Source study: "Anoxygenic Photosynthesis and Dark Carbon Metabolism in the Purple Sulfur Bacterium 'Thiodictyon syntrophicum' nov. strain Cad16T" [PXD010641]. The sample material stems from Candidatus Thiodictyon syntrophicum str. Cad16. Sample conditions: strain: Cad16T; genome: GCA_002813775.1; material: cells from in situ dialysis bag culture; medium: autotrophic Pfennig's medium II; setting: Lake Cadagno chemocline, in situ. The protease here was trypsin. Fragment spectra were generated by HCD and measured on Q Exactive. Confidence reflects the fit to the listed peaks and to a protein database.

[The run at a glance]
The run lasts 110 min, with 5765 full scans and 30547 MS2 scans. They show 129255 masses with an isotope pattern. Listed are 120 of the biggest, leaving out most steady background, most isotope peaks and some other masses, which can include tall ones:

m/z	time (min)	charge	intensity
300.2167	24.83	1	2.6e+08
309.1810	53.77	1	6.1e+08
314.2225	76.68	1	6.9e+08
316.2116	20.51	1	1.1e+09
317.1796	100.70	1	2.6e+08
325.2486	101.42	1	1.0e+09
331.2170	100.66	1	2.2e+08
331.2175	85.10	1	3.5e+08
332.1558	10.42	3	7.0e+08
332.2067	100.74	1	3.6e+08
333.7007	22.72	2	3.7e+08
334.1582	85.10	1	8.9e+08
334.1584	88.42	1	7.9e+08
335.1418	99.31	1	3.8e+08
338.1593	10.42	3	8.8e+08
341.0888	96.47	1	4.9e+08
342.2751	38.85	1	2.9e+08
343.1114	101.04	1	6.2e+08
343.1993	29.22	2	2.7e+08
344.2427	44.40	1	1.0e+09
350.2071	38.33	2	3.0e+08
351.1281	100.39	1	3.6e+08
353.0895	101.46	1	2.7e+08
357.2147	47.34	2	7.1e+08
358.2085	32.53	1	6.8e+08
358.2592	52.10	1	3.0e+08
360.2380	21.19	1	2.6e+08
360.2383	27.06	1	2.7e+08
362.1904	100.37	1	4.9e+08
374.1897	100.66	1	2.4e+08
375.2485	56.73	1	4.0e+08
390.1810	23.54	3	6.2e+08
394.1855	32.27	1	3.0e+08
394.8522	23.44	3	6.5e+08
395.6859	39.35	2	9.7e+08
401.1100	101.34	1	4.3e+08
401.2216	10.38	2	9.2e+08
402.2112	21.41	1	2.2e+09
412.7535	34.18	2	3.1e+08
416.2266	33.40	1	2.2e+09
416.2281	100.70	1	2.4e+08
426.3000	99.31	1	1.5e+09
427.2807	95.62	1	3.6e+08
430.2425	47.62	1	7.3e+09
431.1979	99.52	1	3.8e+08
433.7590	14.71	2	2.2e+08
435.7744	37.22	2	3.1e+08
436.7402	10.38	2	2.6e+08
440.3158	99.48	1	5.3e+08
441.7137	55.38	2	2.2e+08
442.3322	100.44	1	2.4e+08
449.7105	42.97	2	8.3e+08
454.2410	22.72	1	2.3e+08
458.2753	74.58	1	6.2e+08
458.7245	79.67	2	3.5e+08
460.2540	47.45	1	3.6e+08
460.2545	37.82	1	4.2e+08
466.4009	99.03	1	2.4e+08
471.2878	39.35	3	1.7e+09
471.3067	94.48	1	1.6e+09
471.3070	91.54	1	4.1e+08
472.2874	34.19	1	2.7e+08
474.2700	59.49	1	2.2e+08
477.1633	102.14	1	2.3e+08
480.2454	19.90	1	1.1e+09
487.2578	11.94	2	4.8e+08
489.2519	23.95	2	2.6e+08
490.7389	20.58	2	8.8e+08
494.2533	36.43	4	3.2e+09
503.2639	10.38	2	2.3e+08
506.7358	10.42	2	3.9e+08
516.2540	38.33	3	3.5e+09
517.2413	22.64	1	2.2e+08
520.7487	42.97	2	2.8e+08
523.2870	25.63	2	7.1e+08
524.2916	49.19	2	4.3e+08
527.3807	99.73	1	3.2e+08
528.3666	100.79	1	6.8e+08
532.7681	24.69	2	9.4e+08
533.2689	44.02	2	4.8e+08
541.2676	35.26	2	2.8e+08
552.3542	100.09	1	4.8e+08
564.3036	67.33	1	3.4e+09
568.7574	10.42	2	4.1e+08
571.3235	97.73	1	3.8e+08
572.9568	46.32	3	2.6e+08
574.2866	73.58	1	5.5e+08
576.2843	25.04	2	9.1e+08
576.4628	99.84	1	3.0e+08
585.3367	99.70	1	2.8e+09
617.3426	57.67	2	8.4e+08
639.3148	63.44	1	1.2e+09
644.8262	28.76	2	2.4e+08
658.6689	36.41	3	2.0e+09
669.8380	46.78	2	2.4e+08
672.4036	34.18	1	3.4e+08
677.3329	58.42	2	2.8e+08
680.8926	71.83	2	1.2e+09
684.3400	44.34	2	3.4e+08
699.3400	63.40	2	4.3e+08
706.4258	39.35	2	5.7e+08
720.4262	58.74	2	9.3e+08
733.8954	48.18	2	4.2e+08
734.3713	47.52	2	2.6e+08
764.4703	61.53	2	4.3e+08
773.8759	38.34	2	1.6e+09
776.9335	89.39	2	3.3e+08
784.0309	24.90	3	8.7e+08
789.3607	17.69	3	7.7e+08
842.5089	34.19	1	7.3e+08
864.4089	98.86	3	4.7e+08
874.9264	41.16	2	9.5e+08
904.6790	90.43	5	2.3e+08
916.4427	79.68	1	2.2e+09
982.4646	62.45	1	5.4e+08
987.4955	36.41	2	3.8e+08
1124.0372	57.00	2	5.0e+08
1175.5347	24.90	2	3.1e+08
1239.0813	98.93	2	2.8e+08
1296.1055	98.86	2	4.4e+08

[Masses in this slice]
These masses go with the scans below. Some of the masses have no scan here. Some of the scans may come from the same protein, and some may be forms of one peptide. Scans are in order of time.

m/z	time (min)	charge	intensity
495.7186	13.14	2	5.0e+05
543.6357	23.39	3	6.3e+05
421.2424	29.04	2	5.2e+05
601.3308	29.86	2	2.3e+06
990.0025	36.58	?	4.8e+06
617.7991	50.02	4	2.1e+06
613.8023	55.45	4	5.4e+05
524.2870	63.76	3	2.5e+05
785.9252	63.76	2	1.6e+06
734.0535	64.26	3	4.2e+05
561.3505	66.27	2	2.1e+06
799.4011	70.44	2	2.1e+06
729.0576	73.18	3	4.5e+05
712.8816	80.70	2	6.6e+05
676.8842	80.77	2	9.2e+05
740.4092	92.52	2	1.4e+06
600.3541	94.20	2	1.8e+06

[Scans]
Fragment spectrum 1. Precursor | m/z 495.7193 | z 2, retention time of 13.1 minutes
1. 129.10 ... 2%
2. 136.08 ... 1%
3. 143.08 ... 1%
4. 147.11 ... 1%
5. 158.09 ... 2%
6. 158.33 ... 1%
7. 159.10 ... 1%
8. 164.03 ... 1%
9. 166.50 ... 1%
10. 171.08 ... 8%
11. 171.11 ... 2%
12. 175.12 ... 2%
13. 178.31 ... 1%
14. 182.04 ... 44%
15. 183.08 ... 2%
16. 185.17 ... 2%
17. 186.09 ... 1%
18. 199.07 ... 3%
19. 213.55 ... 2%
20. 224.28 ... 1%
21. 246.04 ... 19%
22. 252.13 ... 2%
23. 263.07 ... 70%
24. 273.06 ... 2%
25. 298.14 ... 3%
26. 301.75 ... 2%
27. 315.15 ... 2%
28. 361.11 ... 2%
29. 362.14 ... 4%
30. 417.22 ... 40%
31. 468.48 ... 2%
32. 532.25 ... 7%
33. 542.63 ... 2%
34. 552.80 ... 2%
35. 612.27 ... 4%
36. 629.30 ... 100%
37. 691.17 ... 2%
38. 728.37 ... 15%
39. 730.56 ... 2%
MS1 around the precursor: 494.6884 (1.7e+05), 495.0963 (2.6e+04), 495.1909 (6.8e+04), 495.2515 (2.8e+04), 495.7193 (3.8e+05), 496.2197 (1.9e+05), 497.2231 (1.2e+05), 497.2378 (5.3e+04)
Interpretation: DM[Oxidation]VPDGQGR
Confidence in the match: 99%
Competing matches: none close
Protein: Large ribosomal subunit assembly factor BipA (bipA, A0A2K8UGC1, Candidatus Thiodictyon)
Peak assignments: 175.12 y1, 417.22 y4, 532.25 y5, 629.30 y6, 315.15 y6(2+), 728.37 y7, 263.07 b2, 362.14 b3, 158.09 y1-NH3, 612.27 y6-NH3, 199.07 b2-CH4SO, 298.14 b3-CH4SO, 186.09 int GQ

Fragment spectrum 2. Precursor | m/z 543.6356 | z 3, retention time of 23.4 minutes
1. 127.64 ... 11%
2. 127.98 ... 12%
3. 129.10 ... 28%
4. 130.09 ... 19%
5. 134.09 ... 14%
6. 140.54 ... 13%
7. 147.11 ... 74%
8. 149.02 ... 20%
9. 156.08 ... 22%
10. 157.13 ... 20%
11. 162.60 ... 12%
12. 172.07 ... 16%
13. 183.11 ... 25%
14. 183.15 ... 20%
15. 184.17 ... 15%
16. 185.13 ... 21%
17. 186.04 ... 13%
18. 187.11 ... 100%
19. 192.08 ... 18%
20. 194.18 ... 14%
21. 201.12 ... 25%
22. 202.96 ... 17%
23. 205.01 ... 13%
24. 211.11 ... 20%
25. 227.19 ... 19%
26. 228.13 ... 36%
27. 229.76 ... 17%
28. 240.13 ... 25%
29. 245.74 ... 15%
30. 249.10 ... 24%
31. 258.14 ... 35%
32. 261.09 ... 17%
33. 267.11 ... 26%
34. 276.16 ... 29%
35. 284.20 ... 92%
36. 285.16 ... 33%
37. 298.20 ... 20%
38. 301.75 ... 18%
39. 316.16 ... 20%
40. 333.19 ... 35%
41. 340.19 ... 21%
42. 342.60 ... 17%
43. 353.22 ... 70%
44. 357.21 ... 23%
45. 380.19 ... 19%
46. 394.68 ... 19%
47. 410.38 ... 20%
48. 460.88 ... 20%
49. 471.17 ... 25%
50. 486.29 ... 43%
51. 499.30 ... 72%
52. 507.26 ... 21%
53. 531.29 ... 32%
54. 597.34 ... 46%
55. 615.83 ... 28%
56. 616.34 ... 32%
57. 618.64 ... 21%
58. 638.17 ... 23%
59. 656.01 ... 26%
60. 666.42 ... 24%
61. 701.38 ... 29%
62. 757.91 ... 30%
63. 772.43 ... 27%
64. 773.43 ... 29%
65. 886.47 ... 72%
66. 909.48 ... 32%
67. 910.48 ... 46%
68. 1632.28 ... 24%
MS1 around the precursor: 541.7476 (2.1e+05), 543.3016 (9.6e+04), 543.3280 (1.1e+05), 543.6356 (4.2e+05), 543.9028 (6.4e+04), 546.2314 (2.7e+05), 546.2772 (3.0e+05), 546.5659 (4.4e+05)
Interpretation: LNGILAHHTGQPIEK selected as M+1
Confidence in the match: 99%
Competing matches: none close
Protein: ATP-dependent Clp protease proteolytic subunit (clpP, A0A2K8UAK0, Candidatus Thiodictyon)
Peak assignments: 147.11 y1, 276.16 y2, 486.29 y4, 772.43 y7, 909.48 y8, 615.83 y11(2+), 757.91 y14(2+), 228.13 b2, 285.16 b3, 129.10 y1-H2O, 130.09 y1-NH3, 258.14 y2-H2O, 211.11 b2-NH3, 284.20 int GIL, 340.19 int PIE, 616.34 y11(2+) 13C, 773.43 y7 13C, 910.48 y8 13C

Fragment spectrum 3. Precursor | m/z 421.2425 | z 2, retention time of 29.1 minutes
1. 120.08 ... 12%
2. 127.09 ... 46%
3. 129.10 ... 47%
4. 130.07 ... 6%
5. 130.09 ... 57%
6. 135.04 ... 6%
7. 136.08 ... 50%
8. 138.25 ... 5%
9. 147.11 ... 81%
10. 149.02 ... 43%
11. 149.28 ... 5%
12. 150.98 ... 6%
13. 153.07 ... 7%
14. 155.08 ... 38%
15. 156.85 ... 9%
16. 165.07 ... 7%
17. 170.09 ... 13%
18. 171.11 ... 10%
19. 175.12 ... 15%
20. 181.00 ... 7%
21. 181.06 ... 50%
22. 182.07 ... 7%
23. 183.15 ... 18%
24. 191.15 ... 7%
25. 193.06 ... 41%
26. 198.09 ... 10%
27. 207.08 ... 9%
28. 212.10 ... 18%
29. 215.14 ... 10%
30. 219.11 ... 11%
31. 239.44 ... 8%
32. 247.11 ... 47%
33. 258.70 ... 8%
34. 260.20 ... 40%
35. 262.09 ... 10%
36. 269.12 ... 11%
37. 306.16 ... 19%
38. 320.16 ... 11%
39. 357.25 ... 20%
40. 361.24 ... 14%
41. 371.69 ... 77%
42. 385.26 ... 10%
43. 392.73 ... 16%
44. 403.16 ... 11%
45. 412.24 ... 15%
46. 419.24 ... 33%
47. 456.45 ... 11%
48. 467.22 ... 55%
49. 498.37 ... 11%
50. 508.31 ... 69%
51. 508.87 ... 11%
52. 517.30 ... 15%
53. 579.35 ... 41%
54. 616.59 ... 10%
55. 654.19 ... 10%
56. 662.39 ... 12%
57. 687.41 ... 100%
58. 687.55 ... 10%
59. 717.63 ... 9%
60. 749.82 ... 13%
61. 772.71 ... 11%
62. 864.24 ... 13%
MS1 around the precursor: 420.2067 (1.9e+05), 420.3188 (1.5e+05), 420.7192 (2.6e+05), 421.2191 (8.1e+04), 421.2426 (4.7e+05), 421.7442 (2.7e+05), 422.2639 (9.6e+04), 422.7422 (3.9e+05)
Interpretation: GPGLEAGLK
Confidence in the match: 85%
Competing matches: none close
Protein: 2-dehydro-3-deoxyphosphooctonate aldolase (kdsA, A0A2K8UHA0, Candidatus Thiodictyon)
Peak assignments: 147.11 y1, 260.20 y2, 517.30 y5, 687.41 y7, 392.73 y8(2+), 155.08 b2, 212.10 b3, 129.10 y1-H2O, 130.09 y1-NH3, 127.09 a2, 412.24 parent-H2O(2+)

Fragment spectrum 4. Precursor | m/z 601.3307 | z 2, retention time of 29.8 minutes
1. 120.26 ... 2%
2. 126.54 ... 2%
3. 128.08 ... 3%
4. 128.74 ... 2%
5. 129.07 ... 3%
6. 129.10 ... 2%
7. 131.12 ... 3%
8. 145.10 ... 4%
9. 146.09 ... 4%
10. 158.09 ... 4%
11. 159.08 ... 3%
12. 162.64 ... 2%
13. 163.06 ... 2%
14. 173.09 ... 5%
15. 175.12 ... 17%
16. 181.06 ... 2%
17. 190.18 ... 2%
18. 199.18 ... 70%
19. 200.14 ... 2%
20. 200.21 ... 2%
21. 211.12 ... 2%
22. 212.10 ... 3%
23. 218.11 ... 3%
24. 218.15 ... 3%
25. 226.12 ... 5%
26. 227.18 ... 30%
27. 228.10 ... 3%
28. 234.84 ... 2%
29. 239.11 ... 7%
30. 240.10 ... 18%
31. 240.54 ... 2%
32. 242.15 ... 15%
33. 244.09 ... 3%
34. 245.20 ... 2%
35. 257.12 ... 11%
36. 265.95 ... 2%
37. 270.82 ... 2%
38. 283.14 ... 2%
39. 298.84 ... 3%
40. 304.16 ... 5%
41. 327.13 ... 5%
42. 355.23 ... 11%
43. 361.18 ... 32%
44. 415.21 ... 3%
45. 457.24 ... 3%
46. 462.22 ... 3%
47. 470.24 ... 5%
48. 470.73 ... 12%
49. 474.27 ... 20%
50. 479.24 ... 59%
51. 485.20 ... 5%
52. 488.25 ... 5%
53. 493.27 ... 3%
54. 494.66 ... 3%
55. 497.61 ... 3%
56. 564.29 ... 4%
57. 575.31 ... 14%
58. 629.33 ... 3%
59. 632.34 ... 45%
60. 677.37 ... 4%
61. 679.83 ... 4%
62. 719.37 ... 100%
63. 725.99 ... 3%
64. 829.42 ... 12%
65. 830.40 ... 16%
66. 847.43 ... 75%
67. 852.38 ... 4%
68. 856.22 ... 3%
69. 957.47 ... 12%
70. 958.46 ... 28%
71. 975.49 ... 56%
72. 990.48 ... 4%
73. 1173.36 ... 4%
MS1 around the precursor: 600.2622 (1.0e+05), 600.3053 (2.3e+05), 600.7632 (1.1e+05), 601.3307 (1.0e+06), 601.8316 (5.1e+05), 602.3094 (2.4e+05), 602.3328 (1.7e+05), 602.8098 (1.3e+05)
Interpretation: LLQQSGTLGER
Confidence in the match: 99%
Competing matches: none close
Protein: Large ribosomal subunit assembly factor BipA (bipA, A0A2K8UGC1, Candidatus Thiodictyon)
Peak assignments: 175.12 y1, 304.16 y2, 361.18 y3, 474.27 y4, 575.31 y5, 632.34 y6, 719.37 y7, 847.43 y8, 975.49 y9, 488.25 y9(2+), 227.18 b2, 355.23 b3, 158.09 y1-NH3, 457.24 y4-NH3, 829.42 y8-H2O, 830.40 y8-NH3, 415.21 y8-H2O(2+), 957.47 y9-H2O, 958.46 y9-NH3, 479.24 y9-H2O(2+), 199.18 a2, 159.08 int GT, 242.15 int LQ, 257.12 int QQ

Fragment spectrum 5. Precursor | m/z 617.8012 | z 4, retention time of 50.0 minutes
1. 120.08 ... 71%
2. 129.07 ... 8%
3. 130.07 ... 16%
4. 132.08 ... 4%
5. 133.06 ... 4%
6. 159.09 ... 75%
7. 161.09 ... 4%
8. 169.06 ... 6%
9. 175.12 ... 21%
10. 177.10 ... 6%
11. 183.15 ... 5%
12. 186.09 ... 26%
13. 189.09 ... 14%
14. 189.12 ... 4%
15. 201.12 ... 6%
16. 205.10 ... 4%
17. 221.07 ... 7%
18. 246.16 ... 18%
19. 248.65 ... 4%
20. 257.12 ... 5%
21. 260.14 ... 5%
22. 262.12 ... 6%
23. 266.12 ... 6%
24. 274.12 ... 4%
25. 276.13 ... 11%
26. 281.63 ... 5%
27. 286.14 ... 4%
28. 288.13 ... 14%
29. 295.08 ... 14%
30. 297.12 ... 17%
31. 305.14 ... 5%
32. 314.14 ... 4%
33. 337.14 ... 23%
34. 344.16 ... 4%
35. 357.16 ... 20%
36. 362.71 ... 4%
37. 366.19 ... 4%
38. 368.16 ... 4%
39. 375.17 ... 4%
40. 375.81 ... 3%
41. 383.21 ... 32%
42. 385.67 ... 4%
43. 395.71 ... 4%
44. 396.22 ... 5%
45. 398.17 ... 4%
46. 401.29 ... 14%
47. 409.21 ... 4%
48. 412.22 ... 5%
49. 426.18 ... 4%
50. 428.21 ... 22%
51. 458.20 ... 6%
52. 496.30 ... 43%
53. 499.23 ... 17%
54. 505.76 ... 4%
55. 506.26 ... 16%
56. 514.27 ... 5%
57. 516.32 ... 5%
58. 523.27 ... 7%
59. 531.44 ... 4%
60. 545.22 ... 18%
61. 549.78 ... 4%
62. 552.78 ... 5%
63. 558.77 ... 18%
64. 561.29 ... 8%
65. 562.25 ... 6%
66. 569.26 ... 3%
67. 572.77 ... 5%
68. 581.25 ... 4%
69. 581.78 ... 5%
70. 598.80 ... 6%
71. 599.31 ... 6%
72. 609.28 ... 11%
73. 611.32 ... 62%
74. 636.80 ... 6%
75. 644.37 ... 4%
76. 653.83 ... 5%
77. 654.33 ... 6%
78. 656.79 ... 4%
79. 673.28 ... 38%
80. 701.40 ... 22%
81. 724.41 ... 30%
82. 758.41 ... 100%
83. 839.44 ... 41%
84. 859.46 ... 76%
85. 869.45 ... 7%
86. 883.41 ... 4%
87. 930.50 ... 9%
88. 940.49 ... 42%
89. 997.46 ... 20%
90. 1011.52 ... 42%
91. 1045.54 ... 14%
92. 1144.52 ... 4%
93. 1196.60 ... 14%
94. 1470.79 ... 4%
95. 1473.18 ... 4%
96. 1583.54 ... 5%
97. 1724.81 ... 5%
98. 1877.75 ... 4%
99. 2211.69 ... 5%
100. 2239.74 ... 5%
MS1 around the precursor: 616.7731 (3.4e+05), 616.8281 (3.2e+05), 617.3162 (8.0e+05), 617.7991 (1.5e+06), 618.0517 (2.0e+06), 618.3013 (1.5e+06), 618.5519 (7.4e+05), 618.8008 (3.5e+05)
Interpretation: M[Oxidation]M[Oxidation]IHQPLGGFQGQATDIDIHAR
Confidence in the match: 99%
Competing matches: none close
Protein: ATP-dependent Clp protease proteolytic subunit (clpP, A0A2K8UAK0, Candidatus Thiodictyon)
Peak assignments: 175.12 y1, 246.16 y2, 383.21 y3, 496.30 y4, 248.65 y4(2+), 611.32 y5, 724.41 y6, 362.71 y6(2+), 839.44 y7, 940.49 y8, 1011.52 y9, 506.26 y9(2+), 1196.60 y11, 598.80 y11(2+), 599.31 y17(3+), 295.08 b2, 545.22 b4, 673.28 b5, 337.14 b5(2+), 385.67 b6(2+), 883.41 b7, 997.46 b9, 499.23 b9(2+), 1144.52 b10, 572.77 b10(2+), 636.80 b11(2+), 366.19 y3-NH3, 561.29 y10-H2O(2+), 653.83 y12-H2O(2+), 344.16 b3-CH4SO, 609.28 b5-CH4SO, 656.79 b12-NH3(2+), 177.10 int GF-CO, 186.09 int QG, 205.10 int GF, 257.12 int GQA, 262.12 int GGF, 266.12 int HQ, 276.13 int FQ, 314.14 int QGQ, 120.08 imm. F, 654.33 y12-H2O(2+) 13C

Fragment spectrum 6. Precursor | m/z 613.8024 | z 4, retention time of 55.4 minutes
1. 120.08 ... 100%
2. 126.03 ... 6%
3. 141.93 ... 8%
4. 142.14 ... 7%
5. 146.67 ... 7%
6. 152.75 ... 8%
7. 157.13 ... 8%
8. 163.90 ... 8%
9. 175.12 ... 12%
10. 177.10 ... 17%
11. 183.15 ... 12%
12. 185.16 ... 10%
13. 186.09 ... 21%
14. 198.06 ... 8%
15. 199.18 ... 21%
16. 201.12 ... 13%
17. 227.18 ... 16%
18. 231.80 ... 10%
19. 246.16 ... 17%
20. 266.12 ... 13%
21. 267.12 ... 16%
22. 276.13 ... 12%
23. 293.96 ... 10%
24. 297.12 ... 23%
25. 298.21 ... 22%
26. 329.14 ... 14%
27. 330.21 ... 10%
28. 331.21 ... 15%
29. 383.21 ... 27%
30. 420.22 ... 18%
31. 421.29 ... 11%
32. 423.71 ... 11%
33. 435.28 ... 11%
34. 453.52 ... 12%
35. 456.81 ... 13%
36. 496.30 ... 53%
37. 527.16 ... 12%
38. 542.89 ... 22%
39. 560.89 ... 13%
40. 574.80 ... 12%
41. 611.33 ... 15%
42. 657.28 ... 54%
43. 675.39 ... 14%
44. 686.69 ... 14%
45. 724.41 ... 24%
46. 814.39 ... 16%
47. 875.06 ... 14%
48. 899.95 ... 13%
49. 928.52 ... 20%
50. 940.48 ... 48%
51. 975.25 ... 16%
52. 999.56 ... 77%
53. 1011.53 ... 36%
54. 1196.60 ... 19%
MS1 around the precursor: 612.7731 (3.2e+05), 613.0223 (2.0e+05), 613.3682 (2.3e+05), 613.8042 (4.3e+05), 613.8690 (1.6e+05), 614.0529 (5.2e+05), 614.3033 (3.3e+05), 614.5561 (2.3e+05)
Relative to scan 5, this peptide measures about 16.00 Da lighter. Shared peaks include that scan's y2, y3, y4, y5, y6, y8, y9 and y11. Moved by the same mass, divided by the ion's charge: that scan's b5 to 657.28, b5(2+) to 329.14.
Interpretation: M[Oxidation]MIHQPLGGFQGQATDIDIHAR
Confidence in the match: 55%
Competing matches: MM[Oxidation]IHQPLGGFQGQATDIDIHAR (40%)
Protein: ATP-dependent Clp protease proteolytic subunit (clpP, A0A2K8UAK0, Candidatus Thiodictyon)
Peak assignments (best match): 175.12 y1, 246.16 y2, 383.21 y3, 496.30 y4, 611.33 y5, 724.41 y6, 420.22 y7(2+), 940.48 y8, 1011.53 y9, 1196.60 y11, 657.28 b5, 329.14 b5(2+), 186.09 int QG, 266.12 int HQ, 276.13 int FQ, 120.08 imm. F

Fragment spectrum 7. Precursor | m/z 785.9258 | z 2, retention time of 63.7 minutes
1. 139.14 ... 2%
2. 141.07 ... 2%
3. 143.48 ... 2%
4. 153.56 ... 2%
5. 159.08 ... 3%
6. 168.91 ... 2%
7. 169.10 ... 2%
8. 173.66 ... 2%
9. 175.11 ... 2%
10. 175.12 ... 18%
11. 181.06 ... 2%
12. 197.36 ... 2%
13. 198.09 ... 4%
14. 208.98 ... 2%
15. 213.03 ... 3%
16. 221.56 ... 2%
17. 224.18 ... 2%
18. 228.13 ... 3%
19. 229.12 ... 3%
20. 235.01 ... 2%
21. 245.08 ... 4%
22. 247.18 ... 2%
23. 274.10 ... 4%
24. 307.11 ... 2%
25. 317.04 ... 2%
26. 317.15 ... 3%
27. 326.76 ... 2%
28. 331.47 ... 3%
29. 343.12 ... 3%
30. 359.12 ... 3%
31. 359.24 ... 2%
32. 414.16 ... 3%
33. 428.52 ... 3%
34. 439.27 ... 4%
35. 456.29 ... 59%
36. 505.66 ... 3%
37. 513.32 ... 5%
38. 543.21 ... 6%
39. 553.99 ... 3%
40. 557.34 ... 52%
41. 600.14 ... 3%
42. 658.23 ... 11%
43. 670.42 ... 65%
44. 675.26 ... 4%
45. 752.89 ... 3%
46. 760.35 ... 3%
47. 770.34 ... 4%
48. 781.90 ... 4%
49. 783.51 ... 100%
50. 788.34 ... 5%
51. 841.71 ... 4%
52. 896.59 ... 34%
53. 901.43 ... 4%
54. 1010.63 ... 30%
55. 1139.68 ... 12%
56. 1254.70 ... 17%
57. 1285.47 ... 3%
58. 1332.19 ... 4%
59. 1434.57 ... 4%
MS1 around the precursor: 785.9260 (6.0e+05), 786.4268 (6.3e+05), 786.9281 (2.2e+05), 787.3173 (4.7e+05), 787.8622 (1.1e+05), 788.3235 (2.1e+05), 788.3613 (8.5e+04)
Interpretation: ASGTDENIILTPAIR
Confidence in the match: 99%
Competing matches: none close
Protein: Large ribosomal subunit assembly factor BipA (bipA, A0A2K8UGC1, Candidatus Thiodictyon)
Peak assignments: 175.12 y1, 359.24 y3, 456.29 y4, 557.34 y5, 670.42 y6, 783.51 y7, 896.59 y8, 1010.63 y9, 1139.68 y10, 1254.70 y11, 159.08 b2, 317.15 b4, 675.26 b7, 788.34 b8, 901.43 b9, 439.27 y4-NH3, 141.07 b2-H2O, 198.09 b3-H2O, 414.16 b5-H2O, 543.21 b6-H2O, 658.23 b7-NH3, 770.34 b8-H2O, 760.35 a8, 169.10 int PA, 228.13 int NI, 245.08 int DE, 274.10 int GTD, 359.12 int DEN

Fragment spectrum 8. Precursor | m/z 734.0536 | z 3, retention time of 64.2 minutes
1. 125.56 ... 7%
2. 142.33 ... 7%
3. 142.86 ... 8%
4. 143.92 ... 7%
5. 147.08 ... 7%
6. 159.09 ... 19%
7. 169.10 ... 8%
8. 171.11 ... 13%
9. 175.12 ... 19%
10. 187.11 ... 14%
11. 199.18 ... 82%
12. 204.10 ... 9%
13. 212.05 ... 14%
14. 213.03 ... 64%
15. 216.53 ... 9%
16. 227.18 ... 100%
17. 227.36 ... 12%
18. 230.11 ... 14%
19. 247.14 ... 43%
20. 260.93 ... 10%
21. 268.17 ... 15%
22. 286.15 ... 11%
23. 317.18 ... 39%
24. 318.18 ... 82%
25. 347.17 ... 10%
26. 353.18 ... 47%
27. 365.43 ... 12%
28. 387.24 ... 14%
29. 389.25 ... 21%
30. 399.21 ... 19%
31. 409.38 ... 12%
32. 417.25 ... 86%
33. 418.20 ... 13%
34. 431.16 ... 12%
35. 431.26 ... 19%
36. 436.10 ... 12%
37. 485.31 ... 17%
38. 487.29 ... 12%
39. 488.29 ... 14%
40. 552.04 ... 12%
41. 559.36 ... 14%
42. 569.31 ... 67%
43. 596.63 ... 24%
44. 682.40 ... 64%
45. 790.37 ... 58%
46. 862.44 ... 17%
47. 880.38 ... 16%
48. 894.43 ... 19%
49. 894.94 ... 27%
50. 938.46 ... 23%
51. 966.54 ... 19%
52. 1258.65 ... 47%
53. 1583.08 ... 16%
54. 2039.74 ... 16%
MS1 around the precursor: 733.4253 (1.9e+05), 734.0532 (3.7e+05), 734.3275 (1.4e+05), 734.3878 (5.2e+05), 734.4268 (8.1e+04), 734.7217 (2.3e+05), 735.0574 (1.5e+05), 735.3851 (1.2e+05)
Interpretation: LLVSPGM[Oxidation]EVYEGQVIGIHSR
Confidence in the match: 90%
Competing matches: none close
Protein: Large ribosomal subunit assembly factor BipA (bipA, A0A2K8UGC1, Candidatus Thiodictyon)
Peak assignments: 175.12 y1, 399.21 y3, 569.31 y5, 682.40 y6, 966.54 y9, 1258.65 y11, 894.43 y16(2+), 227.18 b2, 862.44 y16-CH4SO(2+), 199.18 a2, 431.16 int PGM[Oxidation]E, 894.94 y16(2+) 13C

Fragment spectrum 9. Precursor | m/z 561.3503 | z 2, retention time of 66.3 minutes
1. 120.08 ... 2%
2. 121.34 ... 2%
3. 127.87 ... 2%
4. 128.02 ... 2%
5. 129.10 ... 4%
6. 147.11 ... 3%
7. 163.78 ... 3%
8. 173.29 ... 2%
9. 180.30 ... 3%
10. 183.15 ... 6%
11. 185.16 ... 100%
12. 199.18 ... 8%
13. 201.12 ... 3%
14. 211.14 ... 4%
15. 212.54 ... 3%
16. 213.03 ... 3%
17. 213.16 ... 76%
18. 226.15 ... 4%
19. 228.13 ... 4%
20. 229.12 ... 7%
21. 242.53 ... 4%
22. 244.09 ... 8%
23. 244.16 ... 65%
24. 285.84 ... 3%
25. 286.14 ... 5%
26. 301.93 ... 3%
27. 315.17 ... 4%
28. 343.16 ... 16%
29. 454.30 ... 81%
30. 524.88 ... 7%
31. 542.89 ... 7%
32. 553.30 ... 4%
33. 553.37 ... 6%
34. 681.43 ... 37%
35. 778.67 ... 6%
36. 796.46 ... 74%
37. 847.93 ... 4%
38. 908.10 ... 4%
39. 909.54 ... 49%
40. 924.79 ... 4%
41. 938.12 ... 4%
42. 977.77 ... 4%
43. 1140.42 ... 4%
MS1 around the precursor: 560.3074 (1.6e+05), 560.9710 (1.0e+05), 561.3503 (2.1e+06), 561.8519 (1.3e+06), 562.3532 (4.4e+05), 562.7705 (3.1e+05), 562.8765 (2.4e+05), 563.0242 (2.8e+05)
Interpretation: VLIDGAVPLPK
Confidence in the match: 99%
Competing matches: none close
Protein: Plasmid pRiA4b Orf3-like domain-containing protein (THSYN_04980, A0A2K8U459, Candidatus Thiodictyon)
Peak assignments: 147.11 y1, 244.16 y2, 454.30 y4, 553.37 y5, 681.43 y7, 796.46 y8, 909.54 y9, 213.16 b2, 129.10 y1-H2O, 226.15 y2-H2O, 185.16 a2, 183.15 int PL-CO, 201.12 int ID-CO, 211.14 int PL, 228.13 int GAV, 229.12 int ID, 244.09 int DGA, 286.14 int IDG, 343.16 int DGAV

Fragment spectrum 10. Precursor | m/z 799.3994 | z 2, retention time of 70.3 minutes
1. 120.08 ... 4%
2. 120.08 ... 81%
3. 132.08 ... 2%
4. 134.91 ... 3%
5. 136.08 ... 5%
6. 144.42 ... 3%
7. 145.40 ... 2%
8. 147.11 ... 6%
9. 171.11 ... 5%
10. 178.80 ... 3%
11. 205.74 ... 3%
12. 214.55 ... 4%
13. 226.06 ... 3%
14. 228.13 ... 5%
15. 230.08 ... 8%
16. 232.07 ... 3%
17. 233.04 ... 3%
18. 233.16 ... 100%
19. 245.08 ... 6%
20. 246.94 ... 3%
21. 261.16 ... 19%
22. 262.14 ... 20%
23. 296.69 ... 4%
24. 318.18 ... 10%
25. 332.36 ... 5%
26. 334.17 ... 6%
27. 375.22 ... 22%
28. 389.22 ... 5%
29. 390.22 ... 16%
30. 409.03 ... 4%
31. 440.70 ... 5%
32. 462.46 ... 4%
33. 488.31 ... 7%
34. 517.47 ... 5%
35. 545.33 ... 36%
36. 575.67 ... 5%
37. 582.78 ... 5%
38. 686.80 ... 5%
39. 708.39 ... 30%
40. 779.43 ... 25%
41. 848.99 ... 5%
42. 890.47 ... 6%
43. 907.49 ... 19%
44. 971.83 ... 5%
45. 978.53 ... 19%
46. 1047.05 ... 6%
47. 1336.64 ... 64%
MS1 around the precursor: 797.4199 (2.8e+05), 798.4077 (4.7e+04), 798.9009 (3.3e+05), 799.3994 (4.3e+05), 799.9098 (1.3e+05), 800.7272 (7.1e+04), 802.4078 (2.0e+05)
Interpretation: FLGGDEAQAYGLIDK selected as M+1
Confidence in the match: 99%
Competing matches: none close
Protein: ATP-dependent Clp protease proteolytic subunit (clpP, A0A2K8UAK0, Candidatus Thiodictyon)
Peak assignments: 147.11 y1, 262.14 y2, 375.22 y3, 488.31 y4, 545.33 y5, 708.39 y6, 779.43 y7, 390.22 y7(2+), 907.49 y8, 978.53 y9, 1336.64 y13, 261.16 b2, 318.18 b3, 890.47 y8-NH3, 233.16 a2, 171.11 int LG, 228.13 int LGG, 230.08 int GGD, 245.08 int DE, 334.17 int YGL, 120.08 imm. F, 136.08 imm. Y

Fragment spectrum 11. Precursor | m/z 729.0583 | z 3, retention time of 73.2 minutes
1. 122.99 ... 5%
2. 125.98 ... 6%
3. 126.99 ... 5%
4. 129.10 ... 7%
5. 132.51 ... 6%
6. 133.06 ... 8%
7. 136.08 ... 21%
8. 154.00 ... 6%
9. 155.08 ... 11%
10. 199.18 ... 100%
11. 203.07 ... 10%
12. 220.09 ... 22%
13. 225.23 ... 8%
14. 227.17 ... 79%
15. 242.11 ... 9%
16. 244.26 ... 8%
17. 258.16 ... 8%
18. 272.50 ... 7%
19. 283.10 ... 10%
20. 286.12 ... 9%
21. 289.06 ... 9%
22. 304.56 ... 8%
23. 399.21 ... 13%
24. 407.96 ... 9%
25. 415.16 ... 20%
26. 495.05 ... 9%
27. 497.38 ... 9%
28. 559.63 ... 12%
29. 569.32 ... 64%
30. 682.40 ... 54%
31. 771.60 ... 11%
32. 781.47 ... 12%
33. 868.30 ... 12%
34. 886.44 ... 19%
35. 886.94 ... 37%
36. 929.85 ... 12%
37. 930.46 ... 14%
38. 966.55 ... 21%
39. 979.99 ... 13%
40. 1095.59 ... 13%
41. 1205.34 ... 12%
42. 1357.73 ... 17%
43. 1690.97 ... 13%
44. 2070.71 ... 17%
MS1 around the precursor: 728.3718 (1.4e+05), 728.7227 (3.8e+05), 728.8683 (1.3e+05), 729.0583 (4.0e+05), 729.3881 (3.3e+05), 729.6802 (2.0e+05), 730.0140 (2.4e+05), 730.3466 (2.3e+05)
Interpretation: LLVSPGMEVYEGQVIGIHSR selected as M+1
Confidence in the match: 90%
Competing matches: none close
Protein: Large ribosomal subunit assembly factor BipA (bipA, A0A2K8UGC1, Candidatus Thiodictyon)
Peak assignments: 399.21 y3, 569.32 y5, 682.40 y6, 781.47 y7, 966.55 y9, 1095.59 y10, 1357.73 y12, 886.44 y16(2+), 227.17 b2, 199.18 a2, 155.08 int PG, 242.11 int SPG, 286.12 int PGM, 415.16 int PGME, 136.08 imm. Y, 886.94 y16(2+) 13C

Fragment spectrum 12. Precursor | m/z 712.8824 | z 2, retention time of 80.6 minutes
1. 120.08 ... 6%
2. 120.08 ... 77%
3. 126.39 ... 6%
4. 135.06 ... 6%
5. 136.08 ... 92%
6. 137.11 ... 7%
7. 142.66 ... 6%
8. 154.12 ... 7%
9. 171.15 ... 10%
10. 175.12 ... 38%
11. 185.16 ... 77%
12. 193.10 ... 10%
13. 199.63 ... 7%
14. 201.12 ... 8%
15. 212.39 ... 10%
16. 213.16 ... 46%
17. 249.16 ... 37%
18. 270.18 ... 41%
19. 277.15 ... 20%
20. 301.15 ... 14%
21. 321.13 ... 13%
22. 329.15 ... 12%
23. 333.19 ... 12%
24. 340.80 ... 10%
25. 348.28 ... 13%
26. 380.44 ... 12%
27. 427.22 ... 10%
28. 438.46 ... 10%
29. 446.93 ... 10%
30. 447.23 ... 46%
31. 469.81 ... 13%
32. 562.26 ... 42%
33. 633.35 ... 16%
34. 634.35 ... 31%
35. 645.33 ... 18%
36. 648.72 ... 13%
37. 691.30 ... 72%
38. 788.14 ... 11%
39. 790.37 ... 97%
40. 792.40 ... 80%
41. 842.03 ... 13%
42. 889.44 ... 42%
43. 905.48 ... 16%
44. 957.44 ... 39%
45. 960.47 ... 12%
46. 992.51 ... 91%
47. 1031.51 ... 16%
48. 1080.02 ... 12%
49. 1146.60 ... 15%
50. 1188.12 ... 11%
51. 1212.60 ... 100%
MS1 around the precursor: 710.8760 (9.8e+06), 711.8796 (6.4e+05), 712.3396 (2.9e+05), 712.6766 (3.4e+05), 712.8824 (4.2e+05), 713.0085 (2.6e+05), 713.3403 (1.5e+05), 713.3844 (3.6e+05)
Interpretation: VLGYSLFNLQDR
Confidence in the match: 99%
Competing matches: none close
Protein: Large ribosomal subunit assembly factor BipA (bipA, A0A2K8UGC1, Candidatus Thiodictyon)
Peak assignments: 175.12 y1, 645.33 y5, 792.40 y6, 905.48 y7, 992.51 y8, 1212.60 y10, 213.16 b2, 270.18 b3, 185.16 a2, 201.12 int SL, 120.08 imm. F, 136.08 imm. Y
Apparently also in the isolation window: AAGEPVETMAFAAVVEDNGTR (3+, m/z 712.34): 329.15 b4, 333.19 y3, 447.23 y4, 562.26 y5, 691.30 y6, 790.37 y7, 889.44 y8, 957.44 b10, 960.47 y9, 1031.51 y10

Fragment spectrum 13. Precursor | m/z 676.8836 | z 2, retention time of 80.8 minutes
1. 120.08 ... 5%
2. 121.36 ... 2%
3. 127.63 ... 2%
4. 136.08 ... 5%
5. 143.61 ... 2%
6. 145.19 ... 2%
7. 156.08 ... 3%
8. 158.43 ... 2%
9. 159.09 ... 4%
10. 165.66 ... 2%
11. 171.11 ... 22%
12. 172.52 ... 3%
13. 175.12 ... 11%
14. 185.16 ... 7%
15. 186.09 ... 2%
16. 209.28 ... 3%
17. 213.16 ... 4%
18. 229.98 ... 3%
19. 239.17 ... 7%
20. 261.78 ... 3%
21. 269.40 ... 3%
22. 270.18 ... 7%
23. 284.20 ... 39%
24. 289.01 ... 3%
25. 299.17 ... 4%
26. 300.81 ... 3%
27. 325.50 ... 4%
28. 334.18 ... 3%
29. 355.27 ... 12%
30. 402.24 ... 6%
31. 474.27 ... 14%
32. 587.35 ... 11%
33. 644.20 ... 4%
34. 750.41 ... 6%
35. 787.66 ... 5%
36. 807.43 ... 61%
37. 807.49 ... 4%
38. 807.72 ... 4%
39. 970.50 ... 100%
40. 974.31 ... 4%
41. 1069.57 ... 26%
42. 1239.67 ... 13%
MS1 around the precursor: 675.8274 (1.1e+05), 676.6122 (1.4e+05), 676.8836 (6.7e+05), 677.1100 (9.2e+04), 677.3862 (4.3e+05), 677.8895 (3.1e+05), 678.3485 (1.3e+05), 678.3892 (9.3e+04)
Interpretation: IGLVYGYLGLER
Confidence in the match: 99%
Competing matches: none close
Protein: Large ribosomal subunit assembly factor BipA (bipA, A0A2K8UGC1, Candidatus Thiodictyon)
Peak assignments: 175.12 y1, 474.27 y4, 587.35 y5, 750.41 y6, 807.43 y7, 970.50 y8, 1069.57 y9, 1239.67 y11, 171.11 b2, 284.20 b3, 185.16 int LV-CO, 213.16 int LV, 270.18 int GLV, 334.18 int GYL, 136.08 imm. Y

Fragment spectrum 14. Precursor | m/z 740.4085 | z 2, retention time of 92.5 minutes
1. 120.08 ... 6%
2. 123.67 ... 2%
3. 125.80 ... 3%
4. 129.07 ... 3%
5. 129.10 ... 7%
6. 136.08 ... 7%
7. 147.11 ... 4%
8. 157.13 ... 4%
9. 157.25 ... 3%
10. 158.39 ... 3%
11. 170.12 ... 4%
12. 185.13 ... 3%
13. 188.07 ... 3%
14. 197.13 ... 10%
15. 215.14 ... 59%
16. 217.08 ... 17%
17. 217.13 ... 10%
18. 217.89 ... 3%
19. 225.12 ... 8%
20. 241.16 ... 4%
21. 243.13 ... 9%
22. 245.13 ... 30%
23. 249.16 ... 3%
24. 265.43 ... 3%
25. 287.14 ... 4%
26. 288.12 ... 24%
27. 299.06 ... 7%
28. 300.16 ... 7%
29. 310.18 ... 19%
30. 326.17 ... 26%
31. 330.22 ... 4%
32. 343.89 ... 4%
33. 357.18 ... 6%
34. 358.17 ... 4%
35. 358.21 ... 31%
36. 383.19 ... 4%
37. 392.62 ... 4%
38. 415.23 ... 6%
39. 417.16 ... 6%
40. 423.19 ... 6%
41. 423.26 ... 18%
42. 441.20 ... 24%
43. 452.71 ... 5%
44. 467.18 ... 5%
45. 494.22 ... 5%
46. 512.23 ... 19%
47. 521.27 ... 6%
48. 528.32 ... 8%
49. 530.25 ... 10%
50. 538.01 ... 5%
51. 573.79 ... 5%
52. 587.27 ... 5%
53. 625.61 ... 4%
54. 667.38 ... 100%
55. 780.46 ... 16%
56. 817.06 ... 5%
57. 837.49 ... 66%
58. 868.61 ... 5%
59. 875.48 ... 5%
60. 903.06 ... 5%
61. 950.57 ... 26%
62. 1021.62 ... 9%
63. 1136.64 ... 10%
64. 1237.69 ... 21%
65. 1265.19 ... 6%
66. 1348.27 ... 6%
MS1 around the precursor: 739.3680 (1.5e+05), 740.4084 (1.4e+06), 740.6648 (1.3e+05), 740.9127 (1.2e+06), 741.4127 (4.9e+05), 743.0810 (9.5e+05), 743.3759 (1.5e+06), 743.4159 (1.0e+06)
Interpretation: EITDALGIPFIYK
Confidence in the match: 99%
Competing matches: none close
Protein: 2-dehydro-3-deoxyphosphooctonate aldolase (kdsA, A0A2K8UHA0, Candidatus Thiodictyon)
Peak assignments: 147.11 y1, 310.18 y2, 423.26 y3, 667.38 y5, 780.46 y6, 837.49 y7, 950.57 y8, 1021.62 y9, 1136.64 y10, 1237.69 y11, 243.13 b2, 530.25 b5, 129.10 y1-H2O, 225.12 b2-H2O, 326.17 b3-H2O, 441.20 b4-H2O, 512.23 b5-H2O, 215.14 a2, 157.13 int AL-CO, 185.13 int AL, 217.08 int TD, 217.13 int PF-CO, 245.13 int PF, 288.12 int TDA, 300.16 int DAL, 357.18 int DALG, 358.21 int IPF, 415.23 int GIPF, 521.27 int PFIY, 120.08 imm. F, 136.08 imm. Y

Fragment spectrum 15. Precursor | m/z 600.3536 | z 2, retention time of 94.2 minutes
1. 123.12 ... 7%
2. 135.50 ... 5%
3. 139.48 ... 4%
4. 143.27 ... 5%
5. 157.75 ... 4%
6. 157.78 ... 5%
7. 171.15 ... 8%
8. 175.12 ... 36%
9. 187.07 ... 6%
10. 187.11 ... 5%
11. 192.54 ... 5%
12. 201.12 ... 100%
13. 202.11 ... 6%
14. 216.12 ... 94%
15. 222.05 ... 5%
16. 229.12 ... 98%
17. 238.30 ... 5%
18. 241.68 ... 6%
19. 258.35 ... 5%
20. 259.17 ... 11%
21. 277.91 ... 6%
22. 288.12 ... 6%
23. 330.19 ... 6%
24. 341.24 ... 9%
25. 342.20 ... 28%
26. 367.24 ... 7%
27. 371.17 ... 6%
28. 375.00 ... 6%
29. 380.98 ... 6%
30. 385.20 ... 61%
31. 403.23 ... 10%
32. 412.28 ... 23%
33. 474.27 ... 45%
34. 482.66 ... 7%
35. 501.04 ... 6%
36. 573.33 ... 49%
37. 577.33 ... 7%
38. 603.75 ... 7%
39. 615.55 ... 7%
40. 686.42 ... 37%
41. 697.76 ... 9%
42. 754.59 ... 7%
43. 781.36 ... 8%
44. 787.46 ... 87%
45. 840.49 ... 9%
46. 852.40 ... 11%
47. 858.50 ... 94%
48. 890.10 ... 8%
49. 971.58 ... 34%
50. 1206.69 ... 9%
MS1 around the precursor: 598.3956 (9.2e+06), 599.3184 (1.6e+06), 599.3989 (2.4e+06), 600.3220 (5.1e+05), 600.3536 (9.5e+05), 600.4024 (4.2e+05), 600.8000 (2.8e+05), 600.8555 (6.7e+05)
Interpretation: DLLATLVAIDR
Confidence in the match: 99%
Competing matches: none close
Protein: 2-dehydro-3-deoxyphosphooctonate aldolase (kdsA, A0A2K8UHA0, Candidatus Thiodictyon)
Peak assignments: 175.12 y1, 403.23 y3, 474.27 y4, 573.33 y5, 686.42 y6, 787.46 y7, 858.50 y8, 971.58 y9, 229.12 b2, 342.20 b3, 840.49 y8-H2O, 201.12 a2

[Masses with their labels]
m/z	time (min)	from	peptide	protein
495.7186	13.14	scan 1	DM[Oxidation]VPDGQGR	bipA
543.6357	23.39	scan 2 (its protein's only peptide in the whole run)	LNGILAHHTGQPIEK selected as M+1	clpP (rests on one peptide)
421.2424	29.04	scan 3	GPGLEAGLK	kdsA
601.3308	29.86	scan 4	LLQQSGTLGER	bipA
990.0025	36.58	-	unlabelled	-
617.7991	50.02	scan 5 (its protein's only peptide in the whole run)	M[Oxidation]M[Oxidation]IHQPLGGFQGQATDIDIHAR	clpP (rests on one peptide)
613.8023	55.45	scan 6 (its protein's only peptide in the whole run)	M[Oxidation]MIHQPLGGFQGQATDIDIHAR (site uncertain)	clpP (rests on one peptide)
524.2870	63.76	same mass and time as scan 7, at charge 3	ASGTDENIILTPAIR	bipA
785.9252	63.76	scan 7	ASGTDENIILTPAIR	bipA
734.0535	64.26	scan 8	LLVSPGM[Oxidation]EVYEGQVIGIHSR	bipA
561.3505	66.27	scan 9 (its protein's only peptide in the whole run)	VLIDGAVPLPK	Plasmid pRiA4b Orf3-like domain-containing protein (A0A2K8U459) (rests on one peptide)
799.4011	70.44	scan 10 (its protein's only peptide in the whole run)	FLGGDEAQAYGLIDK selected as M+1	clpP (rests on one peptide)
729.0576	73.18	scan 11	LLVSPGMEVYEGQVIGIHSR selected as M+1	bipA
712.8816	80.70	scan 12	VLGYSLFNLQDR	bipA
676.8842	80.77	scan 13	IGLVYGYLGLER	bipA
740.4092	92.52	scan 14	EITDALGIPFIYK	kdsA
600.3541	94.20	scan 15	DLLATLVAIDR	kdsA

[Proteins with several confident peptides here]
- Scans 1, 4, 7, 8, 11, 12 and 13: 6 peptides of Large ribosomal subunit assembly factor BipA (bipA, A0A2K8UGC1, Candidatus Thiodictyon). These scans cover residues 25-35, 251-262, 428-436, 496-507, 510-529 and 548-562 of its 607 residues.
- Scans 2, 5, 6 and 10: 3 peptides of ATP-dependent Clp protease proteolytic subunit (clpP, A0A2K8UAK0, Candidatus Thiodictyon). These scans cover residues 134-155, 164-178 and 188-202 of its 214 residues.
- Scans 3, 14 and 15: 3 peptides of 2-dehydro-3-deoxyphosphooctonate aldolase (kdsA, A0A2K8UHA0, Candidatus Thiodictyon). These scans cover residues 38-50, 66-74 and 255-265 of its 278 residues.